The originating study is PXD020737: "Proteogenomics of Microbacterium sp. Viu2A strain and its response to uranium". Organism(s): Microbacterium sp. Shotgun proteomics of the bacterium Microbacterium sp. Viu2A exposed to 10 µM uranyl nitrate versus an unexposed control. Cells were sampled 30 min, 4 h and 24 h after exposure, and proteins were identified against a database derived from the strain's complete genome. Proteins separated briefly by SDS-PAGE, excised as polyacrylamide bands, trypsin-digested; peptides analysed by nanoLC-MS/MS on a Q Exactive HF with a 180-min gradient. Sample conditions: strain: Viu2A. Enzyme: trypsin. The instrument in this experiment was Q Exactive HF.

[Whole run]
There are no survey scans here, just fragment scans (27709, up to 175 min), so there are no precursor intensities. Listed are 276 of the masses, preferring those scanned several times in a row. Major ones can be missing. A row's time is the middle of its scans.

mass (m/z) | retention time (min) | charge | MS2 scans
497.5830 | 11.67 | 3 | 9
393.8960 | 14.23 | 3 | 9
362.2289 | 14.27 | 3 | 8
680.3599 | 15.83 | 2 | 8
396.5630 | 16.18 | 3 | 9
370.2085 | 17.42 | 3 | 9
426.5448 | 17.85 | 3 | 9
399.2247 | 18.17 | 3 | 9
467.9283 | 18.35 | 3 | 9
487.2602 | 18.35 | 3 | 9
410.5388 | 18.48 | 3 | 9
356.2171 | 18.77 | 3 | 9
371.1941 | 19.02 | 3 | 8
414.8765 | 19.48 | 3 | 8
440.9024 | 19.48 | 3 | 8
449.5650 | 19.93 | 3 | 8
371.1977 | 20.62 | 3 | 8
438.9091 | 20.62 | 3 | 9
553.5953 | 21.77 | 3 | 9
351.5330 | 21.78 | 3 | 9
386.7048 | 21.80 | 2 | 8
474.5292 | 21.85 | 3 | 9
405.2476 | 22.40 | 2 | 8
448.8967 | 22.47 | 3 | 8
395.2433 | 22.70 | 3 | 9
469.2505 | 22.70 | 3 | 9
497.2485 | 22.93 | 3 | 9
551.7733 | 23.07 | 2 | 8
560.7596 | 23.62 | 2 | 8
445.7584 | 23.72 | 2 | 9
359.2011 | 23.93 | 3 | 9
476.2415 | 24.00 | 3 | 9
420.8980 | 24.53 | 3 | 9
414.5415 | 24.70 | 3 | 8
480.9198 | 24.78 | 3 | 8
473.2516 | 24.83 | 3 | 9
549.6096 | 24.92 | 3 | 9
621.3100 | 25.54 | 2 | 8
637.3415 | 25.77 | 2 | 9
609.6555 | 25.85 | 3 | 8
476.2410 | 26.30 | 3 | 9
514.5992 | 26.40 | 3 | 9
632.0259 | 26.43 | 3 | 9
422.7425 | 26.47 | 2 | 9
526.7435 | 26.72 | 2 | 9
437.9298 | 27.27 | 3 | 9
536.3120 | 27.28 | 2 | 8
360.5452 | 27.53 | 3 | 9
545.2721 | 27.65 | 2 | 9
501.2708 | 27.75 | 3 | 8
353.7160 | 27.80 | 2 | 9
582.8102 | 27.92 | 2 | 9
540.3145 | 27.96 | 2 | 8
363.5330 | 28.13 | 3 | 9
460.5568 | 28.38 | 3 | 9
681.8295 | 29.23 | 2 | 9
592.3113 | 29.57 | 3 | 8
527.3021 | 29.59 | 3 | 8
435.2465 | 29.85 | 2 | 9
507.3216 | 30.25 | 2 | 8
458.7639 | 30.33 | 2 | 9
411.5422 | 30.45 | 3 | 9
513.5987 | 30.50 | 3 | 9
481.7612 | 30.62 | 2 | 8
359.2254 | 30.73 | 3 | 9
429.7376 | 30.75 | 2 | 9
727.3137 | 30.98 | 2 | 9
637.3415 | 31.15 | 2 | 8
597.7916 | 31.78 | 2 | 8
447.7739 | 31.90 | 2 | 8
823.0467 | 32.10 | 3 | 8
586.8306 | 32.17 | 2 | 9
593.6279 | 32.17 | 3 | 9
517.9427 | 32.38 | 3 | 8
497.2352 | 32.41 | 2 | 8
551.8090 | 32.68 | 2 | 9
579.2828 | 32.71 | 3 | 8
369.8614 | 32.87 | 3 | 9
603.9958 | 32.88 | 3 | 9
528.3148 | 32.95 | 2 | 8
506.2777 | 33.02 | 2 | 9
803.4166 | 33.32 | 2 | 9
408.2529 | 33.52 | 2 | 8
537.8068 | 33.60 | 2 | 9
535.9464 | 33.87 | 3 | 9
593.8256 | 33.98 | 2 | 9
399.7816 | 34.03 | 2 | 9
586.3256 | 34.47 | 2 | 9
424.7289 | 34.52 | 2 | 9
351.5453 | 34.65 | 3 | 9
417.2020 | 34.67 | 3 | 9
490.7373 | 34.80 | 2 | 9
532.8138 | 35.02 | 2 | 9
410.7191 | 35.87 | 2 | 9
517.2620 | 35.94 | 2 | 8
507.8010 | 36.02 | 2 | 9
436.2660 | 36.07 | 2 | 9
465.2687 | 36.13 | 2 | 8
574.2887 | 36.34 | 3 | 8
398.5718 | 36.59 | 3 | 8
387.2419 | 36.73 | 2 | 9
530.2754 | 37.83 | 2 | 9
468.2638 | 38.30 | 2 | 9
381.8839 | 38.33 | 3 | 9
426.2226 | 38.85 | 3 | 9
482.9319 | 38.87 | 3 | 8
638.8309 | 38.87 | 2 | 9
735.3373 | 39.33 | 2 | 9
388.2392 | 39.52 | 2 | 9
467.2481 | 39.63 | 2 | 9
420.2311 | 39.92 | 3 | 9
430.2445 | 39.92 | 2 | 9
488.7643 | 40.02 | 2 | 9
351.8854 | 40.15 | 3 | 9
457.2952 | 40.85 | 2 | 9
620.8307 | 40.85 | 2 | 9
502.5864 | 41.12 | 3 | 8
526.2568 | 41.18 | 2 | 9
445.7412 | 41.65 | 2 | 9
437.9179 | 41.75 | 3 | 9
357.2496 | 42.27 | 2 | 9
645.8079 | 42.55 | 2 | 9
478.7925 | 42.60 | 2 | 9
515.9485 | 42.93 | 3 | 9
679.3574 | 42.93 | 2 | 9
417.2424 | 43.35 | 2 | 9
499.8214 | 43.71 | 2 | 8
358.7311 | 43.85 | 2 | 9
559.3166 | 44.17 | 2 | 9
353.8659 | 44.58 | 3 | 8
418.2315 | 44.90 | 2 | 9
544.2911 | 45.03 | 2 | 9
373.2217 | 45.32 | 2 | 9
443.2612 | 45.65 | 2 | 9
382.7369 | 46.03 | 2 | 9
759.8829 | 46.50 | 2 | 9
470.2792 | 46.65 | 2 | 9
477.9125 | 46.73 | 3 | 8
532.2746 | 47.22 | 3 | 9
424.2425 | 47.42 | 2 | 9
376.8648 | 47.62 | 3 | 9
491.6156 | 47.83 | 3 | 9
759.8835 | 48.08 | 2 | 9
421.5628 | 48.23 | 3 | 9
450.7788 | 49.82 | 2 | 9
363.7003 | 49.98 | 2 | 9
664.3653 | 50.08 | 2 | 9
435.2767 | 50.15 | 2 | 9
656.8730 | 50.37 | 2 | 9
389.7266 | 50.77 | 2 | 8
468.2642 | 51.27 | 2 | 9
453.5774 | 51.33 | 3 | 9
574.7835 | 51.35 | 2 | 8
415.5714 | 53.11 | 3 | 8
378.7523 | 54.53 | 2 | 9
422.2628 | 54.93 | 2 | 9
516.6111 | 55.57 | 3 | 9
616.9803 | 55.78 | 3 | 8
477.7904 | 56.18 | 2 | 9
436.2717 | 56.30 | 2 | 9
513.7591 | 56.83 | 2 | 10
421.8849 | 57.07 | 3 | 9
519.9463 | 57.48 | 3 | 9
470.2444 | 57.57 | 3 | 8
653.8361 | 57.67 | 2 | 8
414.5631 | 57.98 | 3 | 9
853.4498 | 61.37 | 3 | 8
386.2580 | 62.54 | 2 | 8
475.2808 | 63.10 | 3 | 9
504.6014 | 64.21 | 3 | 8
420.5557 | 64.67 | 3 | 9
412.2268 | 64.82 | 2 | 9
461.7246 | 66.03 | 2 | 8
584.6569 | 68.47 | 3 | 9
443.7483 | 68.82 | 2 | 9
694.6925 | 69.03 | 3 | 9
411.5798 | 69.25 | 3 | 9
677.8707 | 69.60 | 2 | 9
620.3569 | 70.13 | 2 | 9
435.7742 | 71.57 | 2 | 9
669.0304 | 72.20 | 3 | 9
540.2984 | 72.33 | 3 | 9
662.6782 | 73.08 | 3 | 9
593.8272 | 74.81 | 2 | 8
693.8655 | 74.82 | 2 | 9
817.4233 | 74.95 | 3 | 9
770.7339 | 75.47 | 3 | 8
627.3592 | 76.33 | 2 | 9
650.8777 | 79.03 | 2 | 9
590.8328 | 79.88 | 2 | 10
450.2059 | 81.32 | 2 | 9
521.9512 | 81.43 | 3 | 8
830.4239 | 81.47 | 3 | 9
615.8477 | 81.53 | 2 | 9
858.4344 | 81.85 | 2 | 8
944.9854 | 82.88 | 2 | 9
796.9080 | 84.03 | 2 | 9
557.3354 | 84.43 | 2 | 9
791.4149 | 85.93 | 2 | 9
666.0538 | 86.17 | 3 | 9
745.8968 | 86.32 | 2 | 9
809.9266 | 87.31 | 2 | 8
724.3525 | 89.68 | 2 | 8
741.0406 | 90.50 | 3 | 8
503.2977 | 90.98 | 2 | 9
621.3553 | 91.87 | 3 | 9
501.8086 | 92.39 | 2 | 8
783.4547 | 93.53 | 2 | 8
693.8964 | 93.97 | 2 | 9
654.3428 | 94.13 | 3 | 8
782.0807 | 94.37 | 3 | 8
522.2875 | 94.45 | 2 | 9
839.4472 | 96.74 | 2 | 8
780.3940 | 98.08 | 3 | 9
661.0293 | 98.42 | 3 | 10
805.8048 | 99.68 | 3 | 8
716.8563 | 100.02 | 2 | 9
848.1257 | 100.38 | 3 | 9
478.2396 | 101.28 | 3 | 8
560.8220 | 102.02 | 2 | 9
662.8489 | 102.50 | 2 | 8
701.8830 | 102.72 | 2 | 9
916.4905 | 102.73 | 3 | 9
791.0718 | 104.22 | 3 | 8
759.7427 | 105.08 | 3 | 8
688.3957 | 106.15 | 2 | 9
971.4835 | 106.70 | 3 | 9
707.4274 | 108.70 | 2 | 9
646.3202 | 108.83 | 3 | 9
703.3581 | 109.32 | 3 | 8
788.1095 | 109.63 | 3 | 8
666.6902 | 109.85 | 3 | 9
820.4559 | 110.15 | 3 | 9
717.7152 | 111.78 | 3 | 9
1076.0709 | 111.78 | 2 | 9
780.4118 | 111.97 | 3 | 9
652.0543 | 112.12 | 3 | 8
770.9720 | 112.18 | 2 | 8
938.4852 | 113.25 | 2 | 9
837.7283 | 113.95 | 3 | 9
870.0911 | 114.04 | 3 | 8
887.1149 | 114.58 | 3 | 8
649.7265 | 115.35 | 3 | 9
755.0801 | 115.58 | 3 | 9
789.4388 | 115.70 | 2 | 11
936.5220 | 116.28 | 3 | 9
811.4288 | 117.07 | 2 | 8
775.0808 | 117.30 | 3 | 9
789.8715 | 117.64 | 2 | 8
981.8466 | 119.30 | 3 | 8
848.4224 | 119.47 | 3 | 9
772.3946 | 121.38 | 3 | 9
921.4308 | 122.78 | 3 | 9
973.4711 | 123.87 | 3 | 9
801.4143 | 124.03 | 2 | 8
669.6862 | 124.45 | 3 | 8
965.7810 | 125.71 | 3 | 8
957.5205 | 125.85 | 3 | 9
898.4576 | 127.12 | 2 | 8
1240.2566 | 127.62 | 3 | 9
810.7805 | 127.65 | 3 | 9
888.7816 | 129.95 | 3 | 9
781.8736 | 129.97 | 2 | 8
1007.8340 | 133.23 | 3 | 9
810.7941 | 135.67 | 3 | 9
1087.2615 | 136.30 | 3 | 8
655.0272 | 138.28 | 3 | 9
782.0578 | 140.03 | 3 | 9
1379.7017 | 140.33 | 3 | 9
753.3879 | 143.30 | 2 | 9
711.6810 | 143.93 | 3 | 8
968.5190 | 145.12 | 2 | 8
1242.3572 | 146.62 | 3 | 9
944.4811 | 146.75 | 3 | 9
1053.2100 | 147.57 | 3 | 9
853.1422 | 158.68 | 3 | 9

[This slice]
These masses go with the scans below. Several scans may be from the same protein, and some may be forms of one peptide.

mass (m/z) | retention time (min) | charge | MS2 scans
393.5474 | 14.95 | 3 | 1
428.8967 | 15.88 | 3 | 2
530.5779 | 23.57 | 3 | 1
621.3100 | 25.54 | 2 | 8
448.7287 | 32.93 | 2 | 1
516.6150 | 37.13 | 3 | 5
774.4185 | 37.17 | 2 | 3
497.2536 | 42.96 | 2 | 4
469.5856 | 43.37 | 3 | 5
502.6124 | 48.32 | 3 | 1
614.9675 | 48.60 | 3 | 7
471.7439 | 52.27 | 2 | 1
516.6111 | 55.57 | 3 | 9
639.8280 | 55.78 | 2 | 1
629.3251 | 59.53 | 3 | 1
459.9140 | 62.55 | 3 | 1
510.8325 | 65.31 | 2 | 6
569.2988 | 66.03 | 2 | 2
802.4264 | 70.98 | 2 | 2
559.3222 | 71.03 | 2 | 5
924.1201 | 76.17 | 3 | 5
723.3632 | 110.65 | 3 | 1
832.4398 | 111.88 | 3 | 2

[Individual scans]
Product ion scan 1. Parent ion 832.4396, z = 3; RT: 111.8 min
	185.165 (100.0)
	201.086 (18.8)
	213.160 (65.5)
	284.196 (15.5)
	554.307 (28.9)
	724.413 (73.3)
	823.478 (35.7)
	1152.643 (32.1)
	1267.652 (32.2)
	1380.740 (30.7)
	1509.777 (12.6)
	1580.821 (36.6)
Interpretation: VLAESGGTTVAEIDSELVGIEHLR 0.90
Ion assignments: 554.307 is y4, 724.413 is y6, 823.478 is y7, 1152.643 is y10, 1267.652 is y11, 1380.740 is y12, 1509.777 is y13, 1580.821 is y14, 213.160 is b2, 284.196 is b3, 185.165 is a2, 201.086 is int AE

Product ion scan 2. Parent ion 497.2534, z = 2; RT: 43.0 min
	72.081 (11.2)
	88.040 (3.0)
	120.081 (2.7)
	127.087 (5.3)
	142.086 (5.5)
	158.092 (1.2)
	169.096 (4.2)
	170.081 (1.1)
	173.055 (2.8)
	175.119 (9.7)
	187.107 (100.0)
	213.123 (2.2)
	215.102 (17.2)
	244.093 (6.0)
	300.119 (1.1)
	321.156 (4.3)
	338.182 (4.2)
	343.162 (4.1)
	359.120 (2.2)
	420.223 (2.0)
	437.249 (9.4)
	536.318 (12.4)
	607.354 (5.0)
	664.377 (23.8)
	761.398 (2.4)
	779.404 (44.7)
Interpretation: DVDGAVVYR 0.99
Ion assignments: 175.119 is y1, 338.182 is y2, 437.249 is y3, 536.318 is y4, 607.354 is y5, 664.377 is y6, 779.404 is y7, 215.102 is b2, 158.092 is y1-NH3, 321.156 is y2-NH3, 420.223 is y3-NH3, 761.398 is y7-H2O, 88.040 is a1, 187.107 is a2, 173.055 is int DG, 244.093 is int DGA, 343.162 is int VDGA, 72.081 is V immonium

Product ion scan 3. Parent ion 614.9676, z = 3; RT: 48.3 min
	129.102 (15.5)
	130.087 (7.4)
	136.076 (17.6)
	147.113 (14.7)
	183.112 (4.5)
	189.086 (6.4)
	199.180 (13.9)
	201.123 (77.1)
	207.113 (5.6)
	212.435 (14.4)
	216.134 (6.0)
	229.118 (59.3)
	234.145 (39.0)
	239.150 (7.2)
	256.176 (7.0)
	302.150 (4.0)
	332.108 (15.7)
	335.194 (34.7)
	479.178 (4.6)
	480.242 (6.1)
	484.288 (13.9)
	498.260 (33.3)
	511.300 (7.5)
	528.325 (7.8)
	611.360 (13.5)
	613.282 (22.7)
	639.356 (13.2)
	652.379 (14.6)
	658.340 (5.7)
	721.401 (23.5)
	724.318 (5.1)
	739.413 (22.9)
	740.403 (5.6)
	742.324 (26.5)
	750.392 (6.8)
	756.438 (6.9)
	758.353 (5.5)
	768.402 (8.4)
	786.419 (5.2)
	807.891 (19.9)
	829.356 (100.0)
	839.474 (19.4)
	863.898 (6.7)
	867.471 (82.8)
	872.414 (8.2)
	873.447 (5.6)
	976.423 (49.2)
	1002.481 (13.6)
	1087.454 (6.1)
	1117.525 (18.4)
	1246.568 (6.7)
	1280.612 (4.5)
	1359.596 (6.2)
Interpretation: VEVRPASQFSEDYTSK 0.99
Ion assignments: 147.113 is y1, 234.145 is y2, 335.194 is y3, 498.260 is y4, 613.282 is y5, 742.324 is y6, 829.356 is y7, 976.423 is y8, 1359.596 is y12, 758.353 is y13++, 807.891 is y14++, 872.414 is y15++, 229.118 is b2, 484.288 is b4, 652.379 is b6, 739.413 is b7, 867.471 is b8, 129.102 is y1-H2O, 130.087 is y1-NH3, 216.134 is y2-H2O, 480.242 is y4-H2O, 724.318 is y6-H2O, 1087.454 is y9-NH3, 863.898 is y15-NH3++, 721.401 is b7-H2O, 201.123 is a2, 839.474 is a8, 189.086 is int TS, 256.176 is int VR, 332.108 is int SED, 479.178 is int FSED, 136.076 is Y immonium

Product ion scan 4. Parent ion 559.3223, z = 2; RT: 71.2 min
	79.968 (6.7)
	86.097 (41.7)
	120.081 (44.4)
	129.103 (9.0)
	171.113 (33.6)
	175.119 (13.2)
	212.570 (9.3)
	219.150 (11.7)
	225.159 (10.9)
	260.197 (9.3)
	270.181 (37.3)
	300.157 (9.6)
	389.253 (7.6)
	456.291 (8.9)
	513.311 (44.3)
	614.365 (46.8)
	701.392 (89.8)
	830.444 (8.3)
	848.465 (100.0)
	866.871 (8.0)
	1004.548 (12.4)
Interpretation: LGVFSTGPAIR 0.99
Ion assignments: 175.119 is y1, 456.291 is y4, 513.311 is y5, 614.365 is y6, 701.392 is y7, 848.465 is y8, 1004.548 is y10, 171.113 is b2, 270.181 is b3, 830.444 is b9, 86.097 is L/I immonium, 120.081 is F immonium

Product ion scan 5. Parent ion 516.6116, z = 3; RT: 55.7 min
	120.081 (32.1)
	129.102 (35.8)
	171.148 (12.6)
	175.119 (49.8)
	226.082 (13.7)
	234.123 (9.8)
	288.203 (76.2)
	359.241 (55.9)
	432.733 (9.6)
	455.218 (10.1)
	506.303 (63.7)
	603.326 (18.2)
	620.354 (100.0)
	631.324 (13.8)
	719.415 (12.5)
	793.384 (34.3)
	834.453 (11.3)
Interpretation: ENLKEGGTVNFAIR 0.90
Ion assignments: 175.119 is y1, 288.203 is y2, 359.241 is y3, 506.303 is y4, 620.354 is y5, 719.415 is y6, 603.326 is y5-NH3, 226.082 is b2-H2O, 120.081 is F immonium

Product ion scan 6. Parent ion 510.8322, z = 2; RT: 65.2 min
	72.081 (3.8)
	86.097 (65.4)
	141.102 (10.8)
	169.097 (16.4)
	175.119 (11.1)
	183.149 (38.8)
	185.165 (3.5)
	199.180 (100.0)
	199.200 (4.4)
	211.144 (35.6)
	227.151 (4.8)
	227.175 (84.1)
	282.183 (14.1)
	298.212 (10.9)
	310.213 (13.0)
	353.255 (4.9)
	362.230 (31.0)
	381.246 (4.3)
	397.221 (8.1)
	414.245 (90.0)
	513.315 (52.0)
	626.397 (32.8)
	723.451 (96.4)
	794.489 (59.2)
Interpretation: LIAPIVPAAR 0.99
Ion assignments: 175.119 is y1, 414.245 is y4, 513.315 is y5, 626.397 is y6, 723.451 is y7, 362.230 is y7++, 794.489 is y8, 227.175 is b2, 298.212 is b3, 397.221 is y4-NH3, 199.180 is a2, 141.102 is int AP-CO, 169.097 is int AP, 183.149 is int PI-CO, 211.144 is int PI, 282.183 is int IAP, 310.213 is int PIV, 72.081 is V immonium, 86.097 is L/I immonium

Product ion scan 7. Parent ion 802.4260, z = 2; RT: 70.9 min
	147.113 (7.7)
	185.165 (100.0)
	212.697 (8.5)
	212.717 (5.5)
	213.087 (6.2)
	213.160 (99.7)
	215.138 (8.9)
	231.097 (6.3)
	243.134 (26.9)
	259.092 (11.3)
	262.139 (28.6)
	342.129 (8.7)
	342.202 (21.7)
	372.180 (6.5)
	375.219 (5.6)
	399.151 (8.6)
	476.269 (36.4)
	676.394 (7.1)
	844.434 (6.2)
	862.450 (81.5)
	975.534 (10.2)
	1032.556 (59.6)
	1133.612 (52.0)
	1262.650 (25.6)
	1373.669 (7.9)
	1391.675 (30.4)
Interpretation: VLEETGLGETVTIDK 0.99
Ion assignments: 147.113 is y1, 262.139 is y2, 375.219 is y3, 476.269 is y4, 676.394 is y6, 862.450 is y8, 975.534 is y9, 1032.556 is y10, 1133.612 is y11, 1262.650 is y12, 1391.675 is y13, 213.160 is b2, 342.202 is b3, 844.434 is y8-H2O, 1373.669 is y13-H2O, 185.165 is a2, 213.087 is int ET-H2O, 215.138 is int TI, 231.097 is int ET, 243.134 is int LE, 259.092 is int EE

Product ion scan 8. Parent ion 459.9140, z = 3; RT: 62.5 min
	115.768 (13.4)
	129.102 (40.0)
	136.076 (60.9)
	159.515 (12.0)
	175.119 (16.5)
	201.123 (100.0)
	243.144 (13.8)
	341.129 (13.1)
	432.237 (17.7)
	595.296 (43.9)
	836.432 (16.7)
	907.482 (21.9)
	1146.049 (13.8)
Interpretation: DINKAQIYAWR 0.99
Ion assignments: 175.119 is y1, 432.237 is y3, 595.296 is y4, 836.432 is y6, 907.482 is y7, 201.123 is a2, 243.144 is int NK, 136.076 is Y immonium

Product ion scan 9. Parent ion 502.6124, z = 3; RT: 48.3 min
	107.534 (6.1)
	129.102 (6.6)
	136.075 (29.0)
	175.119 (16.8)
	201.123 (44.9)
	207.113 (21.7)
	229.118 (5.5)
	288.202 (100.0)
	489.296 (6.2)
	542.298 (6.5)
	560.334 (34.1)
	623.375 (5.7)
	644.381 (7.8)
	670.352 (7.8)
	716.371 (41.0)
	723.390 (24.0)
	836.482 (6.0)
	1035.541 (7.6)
Interpretation: DINKAQIYAWRK 0.99
Ion assignments: 489.296 is y3, 560.334 is y4, 723.390 is y5, 836.482 is y6, 229.118 is b2, 542.298 is b5, 670.352 is b6, 129.102 is y1-H2O, 201.123 is a2, 136.075 is Y immonium

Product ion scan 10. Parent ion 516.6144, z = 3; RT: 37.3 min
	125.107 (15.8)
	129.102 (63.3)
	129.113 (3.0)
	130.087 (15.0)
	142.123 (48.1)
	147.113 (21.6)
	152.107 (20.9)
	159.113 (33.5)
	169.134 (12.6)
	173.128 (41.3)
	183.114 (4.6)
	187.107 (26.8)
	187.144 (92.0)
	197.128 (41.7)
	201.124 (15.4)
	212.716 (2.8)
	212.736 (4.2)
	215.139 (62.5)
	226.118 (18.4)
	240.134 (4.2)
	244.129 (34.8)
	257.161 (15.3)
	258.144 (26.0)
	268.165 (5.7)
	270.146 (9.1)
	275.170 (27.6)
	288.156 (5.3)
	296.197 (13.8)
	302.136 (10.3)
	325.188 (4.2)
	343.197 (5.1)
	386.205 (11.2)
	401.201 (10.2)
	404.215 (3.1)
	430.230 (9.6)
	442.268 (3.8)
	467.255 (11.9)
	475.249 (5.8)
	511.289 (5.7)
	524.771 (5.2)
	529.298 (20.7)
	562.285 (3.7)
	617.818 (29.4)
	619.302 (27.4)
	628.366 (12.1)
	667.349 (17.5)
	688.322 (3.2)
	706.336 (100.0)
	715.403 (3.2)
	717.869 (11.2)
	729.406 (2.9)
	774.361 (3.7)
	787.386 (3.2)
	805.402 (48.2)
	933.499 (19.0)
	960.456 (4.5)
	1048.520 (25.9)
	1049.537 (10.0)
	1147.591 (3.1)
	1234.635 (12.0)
Interpretation: LTVSVDKVSGSAEQK 0.99
Ion assignments: 147.113 is y1, 275.170 is y2, 404.215 is y3, 475.249 is y4, 562.285 is y5, 619.302 is y6, 706.336 is y7, 805.402 is y8, 933.499 is y9, 467.255 is y9++, 1048.520 is y10, 524.771 is y10++, 1147.591 is y11, 1234.635 is y12, 617.818 is y12++, 667.349 is y13++, 717.869 is y14++, 215.139 is b2, 129.102 is y1-H2O, 130.087 is y1-NH3, 257.161 is y2-H2O, 258.144 is y2-NH3, 386.205 is y3-H2O, 688.322 is y7-H2O, 787.386 is y8-H2O, 197.128 is b2-H2O, 296.197 is b3-H2O, 187.144 is a2, 159.113 is int VS-CO, 173.128 is int TV-CO, 183.114 is int TV-H2O, 187.107 is int VS, 201.124 is int TV, 244.129 is int DK, 270.146 is int TVS-H2O, 288.156 is int TVS, 302.136 is int SVD, 343.197 is int VDK, 401.201 is int VSVD, 430.230 is int SVDK, 442.268 is int VDKV

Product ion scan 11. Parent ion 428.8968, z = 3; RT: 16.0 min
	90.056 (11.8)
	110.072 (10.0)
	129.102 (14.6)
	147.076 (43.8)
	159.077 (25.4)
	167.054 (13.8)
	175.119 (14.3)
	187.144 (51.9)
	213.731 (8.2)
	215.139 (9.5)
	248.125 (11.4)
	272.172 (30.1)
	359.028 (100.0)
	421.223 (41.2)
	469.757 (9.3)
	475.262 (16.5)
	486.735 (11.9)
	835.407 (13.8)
Interpretation: RRGGSGAGAAPVTGA 0.90
Ion assignments: 90.056 is y1, 147.076 is y2, 248.125 is y3, 421.223 is b10++, 469.757 is b11++

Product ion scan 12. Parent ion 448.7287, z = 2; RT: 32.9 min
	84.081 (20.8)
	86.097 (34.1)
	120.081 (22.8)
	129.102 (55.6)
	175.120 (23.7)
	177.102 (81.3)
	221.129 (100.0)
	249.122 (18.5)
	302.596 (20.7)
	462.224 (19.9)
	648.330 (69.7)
Interpretation: TFSVSAER 0.90
Ion assignments: 175.120 is y1, 462.224 is y4, 648.330 is y6, 249.122 is b2, 221.129 is a2, 120.081 is F immonium

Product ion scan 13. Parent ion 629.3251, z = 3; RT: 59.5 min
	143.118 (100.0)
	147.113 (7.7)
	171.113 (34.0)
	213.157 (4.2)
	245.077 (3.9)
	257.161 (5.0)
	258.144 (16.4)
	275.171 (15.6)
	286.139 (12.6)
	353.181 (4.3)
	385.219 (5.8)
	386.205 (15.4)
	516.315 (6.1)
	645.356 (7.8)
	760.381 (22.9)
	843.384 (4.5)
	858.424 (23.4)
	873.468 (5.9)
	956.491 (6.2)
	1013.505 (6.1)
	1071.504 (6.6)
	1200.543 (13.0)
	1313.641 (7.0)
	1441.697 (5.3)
Interpretation: AVDALRDNGTLDELQQK 0.99
Ion assignments: 147.113 is y1, 275.171 is y2, 516.315 is y4, 645.356 is y5, 760.381 is y6, 873.468 is y7, 858.424 is y15++, 171.113 is b2, 286.139 is b3, 1013.505 is b10, 257.161 is y2-H2O, 385.219 is y3-H2O, 386.205 is y3-NH3, 143.118 is a2, 258.144 is a3, 245.077 is int DE

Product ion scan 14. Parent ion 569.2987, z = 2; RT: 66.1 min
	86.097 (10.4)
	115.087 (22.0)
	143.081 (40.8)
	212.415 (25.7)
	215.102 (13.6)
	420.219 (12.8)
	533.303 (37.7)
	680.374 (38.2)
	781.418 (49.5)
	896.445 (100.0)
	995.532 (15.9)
Interpretation: AAVDTFLSSAR 0.99
Ion assignments: 420.219 is y4, 533.303 is y5, 680.374 is y6, 781.418 is y7, 896.445 is y8, 143.081 is b2, 115.087 is a2, 215.102 is int VD, 86.097 is L/I immonium

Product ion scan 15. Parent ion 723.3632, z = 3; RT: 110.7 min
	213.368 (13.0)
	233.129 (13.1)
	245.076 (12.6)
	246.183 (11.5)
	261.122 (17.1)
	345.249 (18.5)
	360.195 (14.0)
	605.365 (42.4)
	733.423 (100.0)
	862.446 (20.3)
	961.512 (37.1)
Interpretation: AATTAEVESAFDELGAPYVVK 0.60
Ion assignments: 246.183 is y2, 345.249 is y3, 605.365 is y5, 733.423 is y7, 233.129 is int PY-CO, 245.076 is int DE, 261.122 is int PY

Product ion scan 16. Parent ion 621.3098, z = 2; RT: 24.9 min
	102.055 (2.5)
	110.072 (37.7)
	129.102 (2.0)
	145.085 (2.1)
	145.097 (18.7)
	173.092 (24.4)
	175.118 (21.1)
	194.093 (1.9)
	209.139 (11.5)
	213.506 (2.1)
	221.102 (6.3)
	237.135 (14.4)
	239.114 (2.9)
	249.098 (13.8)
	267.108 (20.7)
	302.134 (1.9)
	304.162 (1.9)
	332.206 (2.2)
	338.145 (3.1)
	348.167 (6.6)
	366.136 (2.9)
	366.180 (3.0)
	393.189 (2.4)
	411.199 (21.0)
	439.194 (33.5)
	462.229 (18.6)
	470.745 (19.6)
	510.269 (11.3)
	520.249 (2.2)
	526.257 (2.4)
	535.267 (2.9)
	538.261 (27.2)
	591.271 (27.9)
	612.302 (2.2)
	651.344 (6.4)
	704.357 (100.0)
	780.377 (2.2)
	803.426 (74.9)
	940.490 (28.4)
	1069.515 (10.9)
Interpretation: TAEHVIESAER 0.99
Ion assignments: 175.118 is y1, 304.162 is y2, 462.229 is y4, 591.271 is y5, 704.357 is y6, 803.426 is y7, 940.490 is y8, 470.745 is y8++, 1069.515 is y9, 535.267 is y9++, 173.092 is b2, 302.134 is b3, 439.194 is b4, 538.261 is b5, 651.344 is b6, 526.257 is y9-H2O++, 520.249 is b5-H2O, 145.097 is a2, 411.199 is a4, 510.269 is a5, 612.302 is precursor-H2O++, 209.139 is int HV-CO, 237.135 is int HV, 239.114 is int EH-CO, 249.098 is int EH-H2O, 267.108 is int EH, 338.145 is int AEH, 348.167 is int EHV-H2O, 366.180 is int EHV, 102.055 is E immonium, 110.072 is H immonium

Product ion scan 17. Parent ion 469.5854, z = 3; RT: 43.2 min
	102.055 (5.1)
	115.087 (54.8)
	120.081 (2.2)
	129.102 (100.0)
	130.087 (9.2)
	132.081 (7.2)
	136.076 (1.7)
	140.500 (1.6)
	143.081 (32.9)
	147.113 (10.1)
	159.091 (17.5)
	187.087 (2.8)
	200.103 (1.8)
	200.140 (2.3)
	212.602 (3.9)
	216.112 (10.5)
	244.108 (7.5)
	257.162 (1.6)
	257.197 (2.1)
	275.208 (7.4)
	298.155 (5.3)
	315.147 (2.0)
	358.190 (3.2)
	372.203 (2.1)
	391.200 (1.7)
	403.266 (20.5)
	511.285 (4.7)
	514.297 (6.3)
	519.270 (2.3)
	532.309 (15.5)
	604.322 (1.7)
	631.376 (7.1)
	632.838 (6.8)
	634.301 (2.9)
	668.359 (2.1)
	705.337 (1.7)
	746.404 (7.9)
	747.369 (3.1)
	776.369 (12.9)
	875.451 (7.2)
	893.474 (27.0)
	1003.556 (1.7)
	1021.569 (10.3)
Interpretation: AAGWKFDVEGAKK 0.99
Ion assignments: 147.113 is y1, 275.208 is y2, 403.266 is y4, 532.309 is y5, 631.376 is y6, 746.404 is y7, 893.474 is y8, 1021.569 is y9, 511.285 is y9++, 604.322 is y10++, 632.838 is y11++, 668.359 is y12++, 143.081 is b2, 200.103 is b3, 776.369 is b7, 129.102 is y1-H2O, 130.087 is y1-NH3, 257.197 is y2-H2O, 514.297 is y5-H2O, 1003.556 is y9-H2O, 115.087 is a2, 200.140 is int AK, 216.112 is int GW-CO, 244.108 is int GW, 257.162 is int GAK, 315.147 is int AGW, 372.203 is int GWK, 391.200 is int KFD, 519.270 is int GWKF, 102.055 is E immonium, 120.081 is F immonium, 159.091 is W immonium

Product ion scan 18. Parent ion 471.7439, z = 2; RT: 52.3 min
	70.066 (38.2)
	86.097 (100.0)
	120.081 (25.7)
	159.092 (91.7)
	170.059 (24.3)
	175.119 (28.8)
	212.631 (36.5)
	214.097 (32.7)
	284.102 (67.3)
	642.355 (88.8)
Interpretation: WNPEQLR 0.90
Ion assignments: 175.119 is y1, 642.355 is y5, 284.102 is b2-NH3, 70.066 is P immonium, 86.097 is L/I immonium, 159.092 is W immonium

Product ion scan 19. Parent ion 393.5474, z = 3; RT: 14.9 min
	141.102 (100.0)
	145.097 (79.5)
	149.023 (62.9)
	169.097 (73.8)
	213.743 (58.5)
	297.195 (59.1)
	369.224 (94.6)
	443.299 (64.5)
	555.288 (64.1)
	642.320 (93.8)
Interpretation: ARTPESPAPPR 0.90
Ion assignments: 369.224 is y3, 555.288 is b5, 642.320 is b6

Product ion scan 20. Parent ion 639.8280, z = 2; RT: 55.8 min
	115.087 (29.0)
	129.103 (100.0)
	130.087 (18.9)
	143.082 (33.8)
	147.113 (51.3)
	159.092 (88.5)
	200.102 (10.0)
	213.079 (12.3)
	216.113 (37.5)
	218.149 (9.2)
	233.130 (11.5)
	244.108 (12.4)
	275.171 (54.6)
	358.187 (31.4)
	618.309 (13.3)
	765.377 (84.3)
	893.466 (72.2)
Against scan 17, the neutral mass is about 128.09 Da lighter. Shared peaks include that scan's b2, b3 and y1. Moved by the same mass: scan 17's y4 to 275.171 (y3 here), y7 to 618.309 (y6 here), y8 to 765.377 (y7 here), y9 to 893.466 (y8 here).
Interpretation: AAGWKFDVEGAK 0.99
Ion assignments: 147.113 is y1, 218.149 is y2, 275.171 is y3, 618.309 is y6, 765.377 is y7, 893.466 is y8, 143.082 is b2, 200.102 is b3, 129.103 is y1-H2O, 130.087 is y1-NH3, 115.087 is a2, 216.113 is int GW-CO, 244.108 is int GW, 159.092 is W immonium

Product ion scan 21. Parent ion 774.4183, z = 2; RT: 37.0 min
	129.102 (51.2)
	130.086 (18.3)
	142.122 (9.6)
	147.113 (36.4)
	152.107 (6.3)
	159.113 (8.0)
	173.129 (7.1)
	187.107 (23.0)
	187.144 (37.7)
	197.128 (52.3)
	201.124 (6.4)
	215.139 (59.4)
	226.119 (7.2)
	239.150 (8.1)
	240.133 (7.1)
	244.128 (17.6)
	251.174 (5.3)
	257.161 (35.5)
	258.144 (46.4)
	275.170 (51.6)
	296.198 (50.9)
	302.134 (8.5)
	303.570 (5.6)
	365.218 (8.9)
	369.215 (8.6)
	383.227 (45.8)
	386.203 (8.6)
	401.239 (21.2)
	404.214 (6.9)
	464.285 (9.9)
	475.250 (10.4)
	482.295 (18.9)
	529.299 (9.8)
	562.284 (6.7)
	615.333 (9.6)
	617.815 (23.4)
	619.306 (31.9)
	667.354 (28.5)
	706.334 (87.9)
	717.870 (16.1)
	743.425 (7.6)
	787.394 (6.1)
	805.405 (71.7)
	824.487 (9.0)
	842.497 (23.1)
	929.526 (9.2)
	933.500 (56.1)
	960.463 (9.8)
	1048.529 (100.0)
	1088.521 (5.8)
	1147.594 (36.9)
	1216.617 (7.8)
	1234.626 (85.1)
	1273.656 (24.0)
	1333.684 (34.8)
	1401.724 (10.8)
Same neutral mass as scan 10, at another charge and at about the same time. Recurring here: scan 10's y8, y9, y10, y11, y12, y12++, y13++ and y14++.
Interpretation: LTVSVDKVSGSAEQK 0.99
Ion assignments: 147.113 is y1, 275.170 is y2, 404.214 is y3, 475.250 is y4, 562.284 is y5, 619.306 is y6, 706.334 is y7, 805.405 is y8, 933.500 is y9, 1048.529 is y10, 1147.594 is y11, 1234.626 is y12, 617.815 is y12++, 1333.684 is y13, 667.354 is y13++, 717.870 is y14++, 215.139 is b2, 401.239 is b4, 615.333 is b6, 743.425 is b7, 842.497 is b8, 929.526 is b9, 1273.656 is b13, 1401.724 is b14, 129.102 is y1-H2O, 130.086 is y1-NH3, 257.161 is y2-H2O, 258.144 is y2-NH3, 386.203 is y3-H2O, 787.394 is y8-H2O, 1216.617 is y12-H2O, 197.128 is b2-H2O, 296.198 is b3-H2O, 383.227 is b4-H2O, 482.295 is b5-H2O, 824.487 is b8-H2O, 187.144 is a2, 159.113 is int VS-CO, 173.129 is int TV-CO, 187.107 is int VS, 201.124 is int TV, 244.128 is int DK, 302.134 is int SVD

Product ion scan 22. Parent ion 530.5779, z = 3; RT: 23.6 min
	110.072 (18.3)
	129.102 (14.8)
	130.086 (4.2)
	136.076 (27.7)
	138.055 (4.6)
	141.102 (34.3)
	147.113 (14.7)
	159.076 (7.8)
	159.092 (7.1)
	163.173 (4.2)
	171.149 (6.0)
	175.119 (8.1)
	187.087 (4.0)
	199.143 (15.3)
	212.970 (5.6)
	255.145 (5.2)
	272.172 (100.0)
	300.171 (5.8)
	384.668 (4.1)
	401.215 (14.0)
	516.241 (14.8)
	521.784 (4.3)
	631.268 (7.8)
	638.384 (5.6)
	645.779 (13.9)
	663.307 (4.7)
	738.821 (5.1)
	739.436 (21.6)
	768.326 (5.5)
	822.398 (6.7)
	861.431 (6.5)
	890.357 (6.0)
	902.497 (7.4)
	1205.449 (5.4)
Interpretation: LWNDRHHDDEPR 0.99
Ion assignments: 175.119 is y1, 272.172 is y2, 401.215 is y3, 516.241 is y4, 631.268 is y5, 768.326 is y6, 384.668 is y6++, 645.779 is y10++, 738.821 is y11++, 300.171 is b2, 822.398 is b6, 255.145 is y2-NH3, 110.072 is H immonium, 159.092 is W immonium

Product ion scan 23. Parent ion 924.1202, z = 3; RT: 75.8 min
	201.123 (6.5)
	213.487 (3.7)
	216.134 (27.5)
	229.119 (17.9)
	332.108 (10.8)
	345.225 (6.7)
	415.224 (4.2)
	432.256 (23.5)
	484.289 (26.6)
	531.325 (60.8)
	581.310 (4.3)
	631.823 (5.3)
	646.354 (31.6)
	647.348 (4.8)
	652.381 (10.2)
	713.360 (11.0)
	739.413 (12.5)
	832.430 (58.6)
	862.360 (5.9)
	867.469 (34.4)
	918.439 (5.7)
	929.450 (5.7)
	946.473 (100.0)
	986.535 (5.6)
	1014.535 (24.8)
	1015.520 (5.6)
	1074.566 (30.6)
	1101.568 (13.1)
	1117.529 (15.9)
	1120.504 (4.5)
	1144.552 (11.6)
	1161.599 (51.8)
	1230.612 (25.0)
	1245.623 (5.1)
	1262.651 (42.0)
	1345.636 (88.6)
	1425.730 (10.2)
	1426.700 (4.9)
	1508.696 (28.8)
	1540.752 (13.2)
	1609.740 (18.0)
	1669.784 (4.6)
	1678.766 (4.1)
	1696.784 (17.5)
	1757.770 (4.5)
Relative to scan 3, this peptide measures about 927.46 Da heavier. Recurring here: that scan's b2, b4, b6, b7 and b8. Shifted by that mass: that scan's y1 to 1074.566 (y9 here), y2 to 1161.599 (y10 here), y3 to 1262.651 (y11 here), y4 to 1425.730 (y12 here), y5 to 1540.752 (y13 here).
Interpretation: VEVRPASQFSEDYTSKNWDVSGLR 0.99
Ion assignments: 345.225 is y3, 432.256 is y4, 531.325 is y5, 646.354 is y6, 832.430 is y7, 946.473 is y8, 1074.566 is y9, 1161.599 is y10, 581.310 is y10++, 1262.651 is y11, 631.823 is y11++, 1425.730 is y12, 713.360 is y12++, 1540.752 is y13, 1669.784 is y14, 229.119 is b2, 484.289 is b4, 652.381 is b6, 739.413 is b7, 867.469 is b8, 1014.535 is b9, 1101.568 is b10, 1230.612 is b11, 1345.636 is b12, 1508.696 is b13, 1609.740 is b14, 1696.784 is b15, 1120.504 is b19++, 415.224 is y4-NH3, 929.450 is y8-NH3, 1245.623 is y11-NH3, 1678.766 is b15-H2O, 201.123 is a2, 918.439 is precursor-NH3+++, 216.134 is int SK, 332.108 is int SED

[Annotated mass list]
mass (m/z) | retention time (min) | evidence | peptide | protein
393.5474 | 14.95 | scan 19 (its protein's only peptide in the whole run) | ARTPESPAPPR | Pentapeptide repeat-containing protein (A0AAD4A052) (rests on one peptide)
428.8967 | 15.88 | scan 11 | RRGGSGAGAAPVTGA | RNA helicase (A0AAD3X5I7)
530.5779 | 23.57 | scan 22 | LWNDRHHDDEPR | 2,5-diketo-D-gluconic acid reductase (A0A4Y4B5M7)
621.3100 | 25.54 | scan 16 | TAEHVIESAER | Uncharacterized protein (A0A4Y4BB27)
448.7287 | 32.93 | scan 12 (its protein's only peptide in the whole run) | TFSVSAER | Cytochrome c biogenesis protein ResB (A0A4Y4BBB3) (rests on one peptide)
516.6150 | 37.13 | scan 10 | LTVSVDKVSGSAEQK | rplO
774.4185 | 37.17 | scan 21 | LTVSVDKVSGSAEQK | rplO
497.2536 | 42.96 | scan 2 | DVDGAVVYR | ABC transporter family substrate-binding protein (A0AAD4A024)
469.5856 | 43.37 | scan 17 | AAGWKFDVEGAKK | ABC transporter family substrate-binding protein (A0AAD4A024)
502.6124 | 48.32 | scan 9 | DINKAQIYAWRK | nrdE
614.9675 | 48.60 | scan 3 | VEVRPASQFSEDYTSK | ABC transporter family substrate-binding protein (A0AAD4A024)
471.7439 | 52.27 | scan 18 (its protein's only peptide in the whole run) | WNPEQLR | ROK family transcriptional regulator (A0ACD4B6V8) (rests on one peptide)
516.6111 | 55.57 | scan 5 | ENLKEGGTVNFAIR | ABC transporter family substrate-binding protein (A0AAD4A024)
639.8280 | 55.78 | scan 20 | AAGWKFDVEGAK | ABC transporter family substrate-binding protein (A0AAD4A024)
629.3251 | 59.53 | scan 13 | AVDALRDNGTLDELQQK | Amino acid ABC transporter substrate-binding protein (A0A4Y4B4Z8)
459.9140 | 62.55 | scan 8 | DINKAQIYAWR | nrdE
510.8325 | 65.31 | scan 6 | LIAPIVPAAR | Carbonic anhydrase (A0ACD4B2T9)
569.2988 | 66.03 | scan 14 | AAVDTFLSSAR | DivIVA domain-containing protein (A0AAJ5V8V8)
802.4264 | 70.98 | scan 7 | VLEETGLGETVTIDK | Ferrochelatase (A0ACD4B174)
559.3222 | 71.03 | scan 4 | LGVFSTGPAIR | Glycerol transporter (A0A4Y3QJ92)
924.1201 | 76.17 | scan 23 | VEVRPASQFSEDYTSKNWDVSGLR | ABC transporter family substrate-binding protein (A0AAD4A024)
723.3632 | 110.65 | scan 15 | AATTAEVESAFDELGAPYVVK (uncertain) | purD, if the peptide is right
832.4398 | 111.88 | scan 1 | VLAESGGTTVAEIDSELVGIEHLR | Carbonic anhydrase (A0ACD4B2T9)

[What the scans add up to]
- Scans 1 and 6: 2 peptides of Carbonic anhydrase (NMQ05_12100, A0ACD4B2T9, Microbacterium maritypicum). These scans cover residues 132-141 and 143-166 of its 229 residues.
- Scans 2, 3, 5, 17, 20 and 23: 6 peptides of ABC transporter family substrate-binding protein (F6W70_09620, A0AAD4A024, Microbacterium maritypicum). These scans cover residues 53-66, 294-302, 371-383 and 438-461 of its 569 residues.
- Scans 8 and 9: 2 peptides of Ribonucleoside-diphosphate reductase (nrdE, A0AAJ5VEI5, Microbacterium maritypicum). These scans cover residues 675-686 of its 714 residues.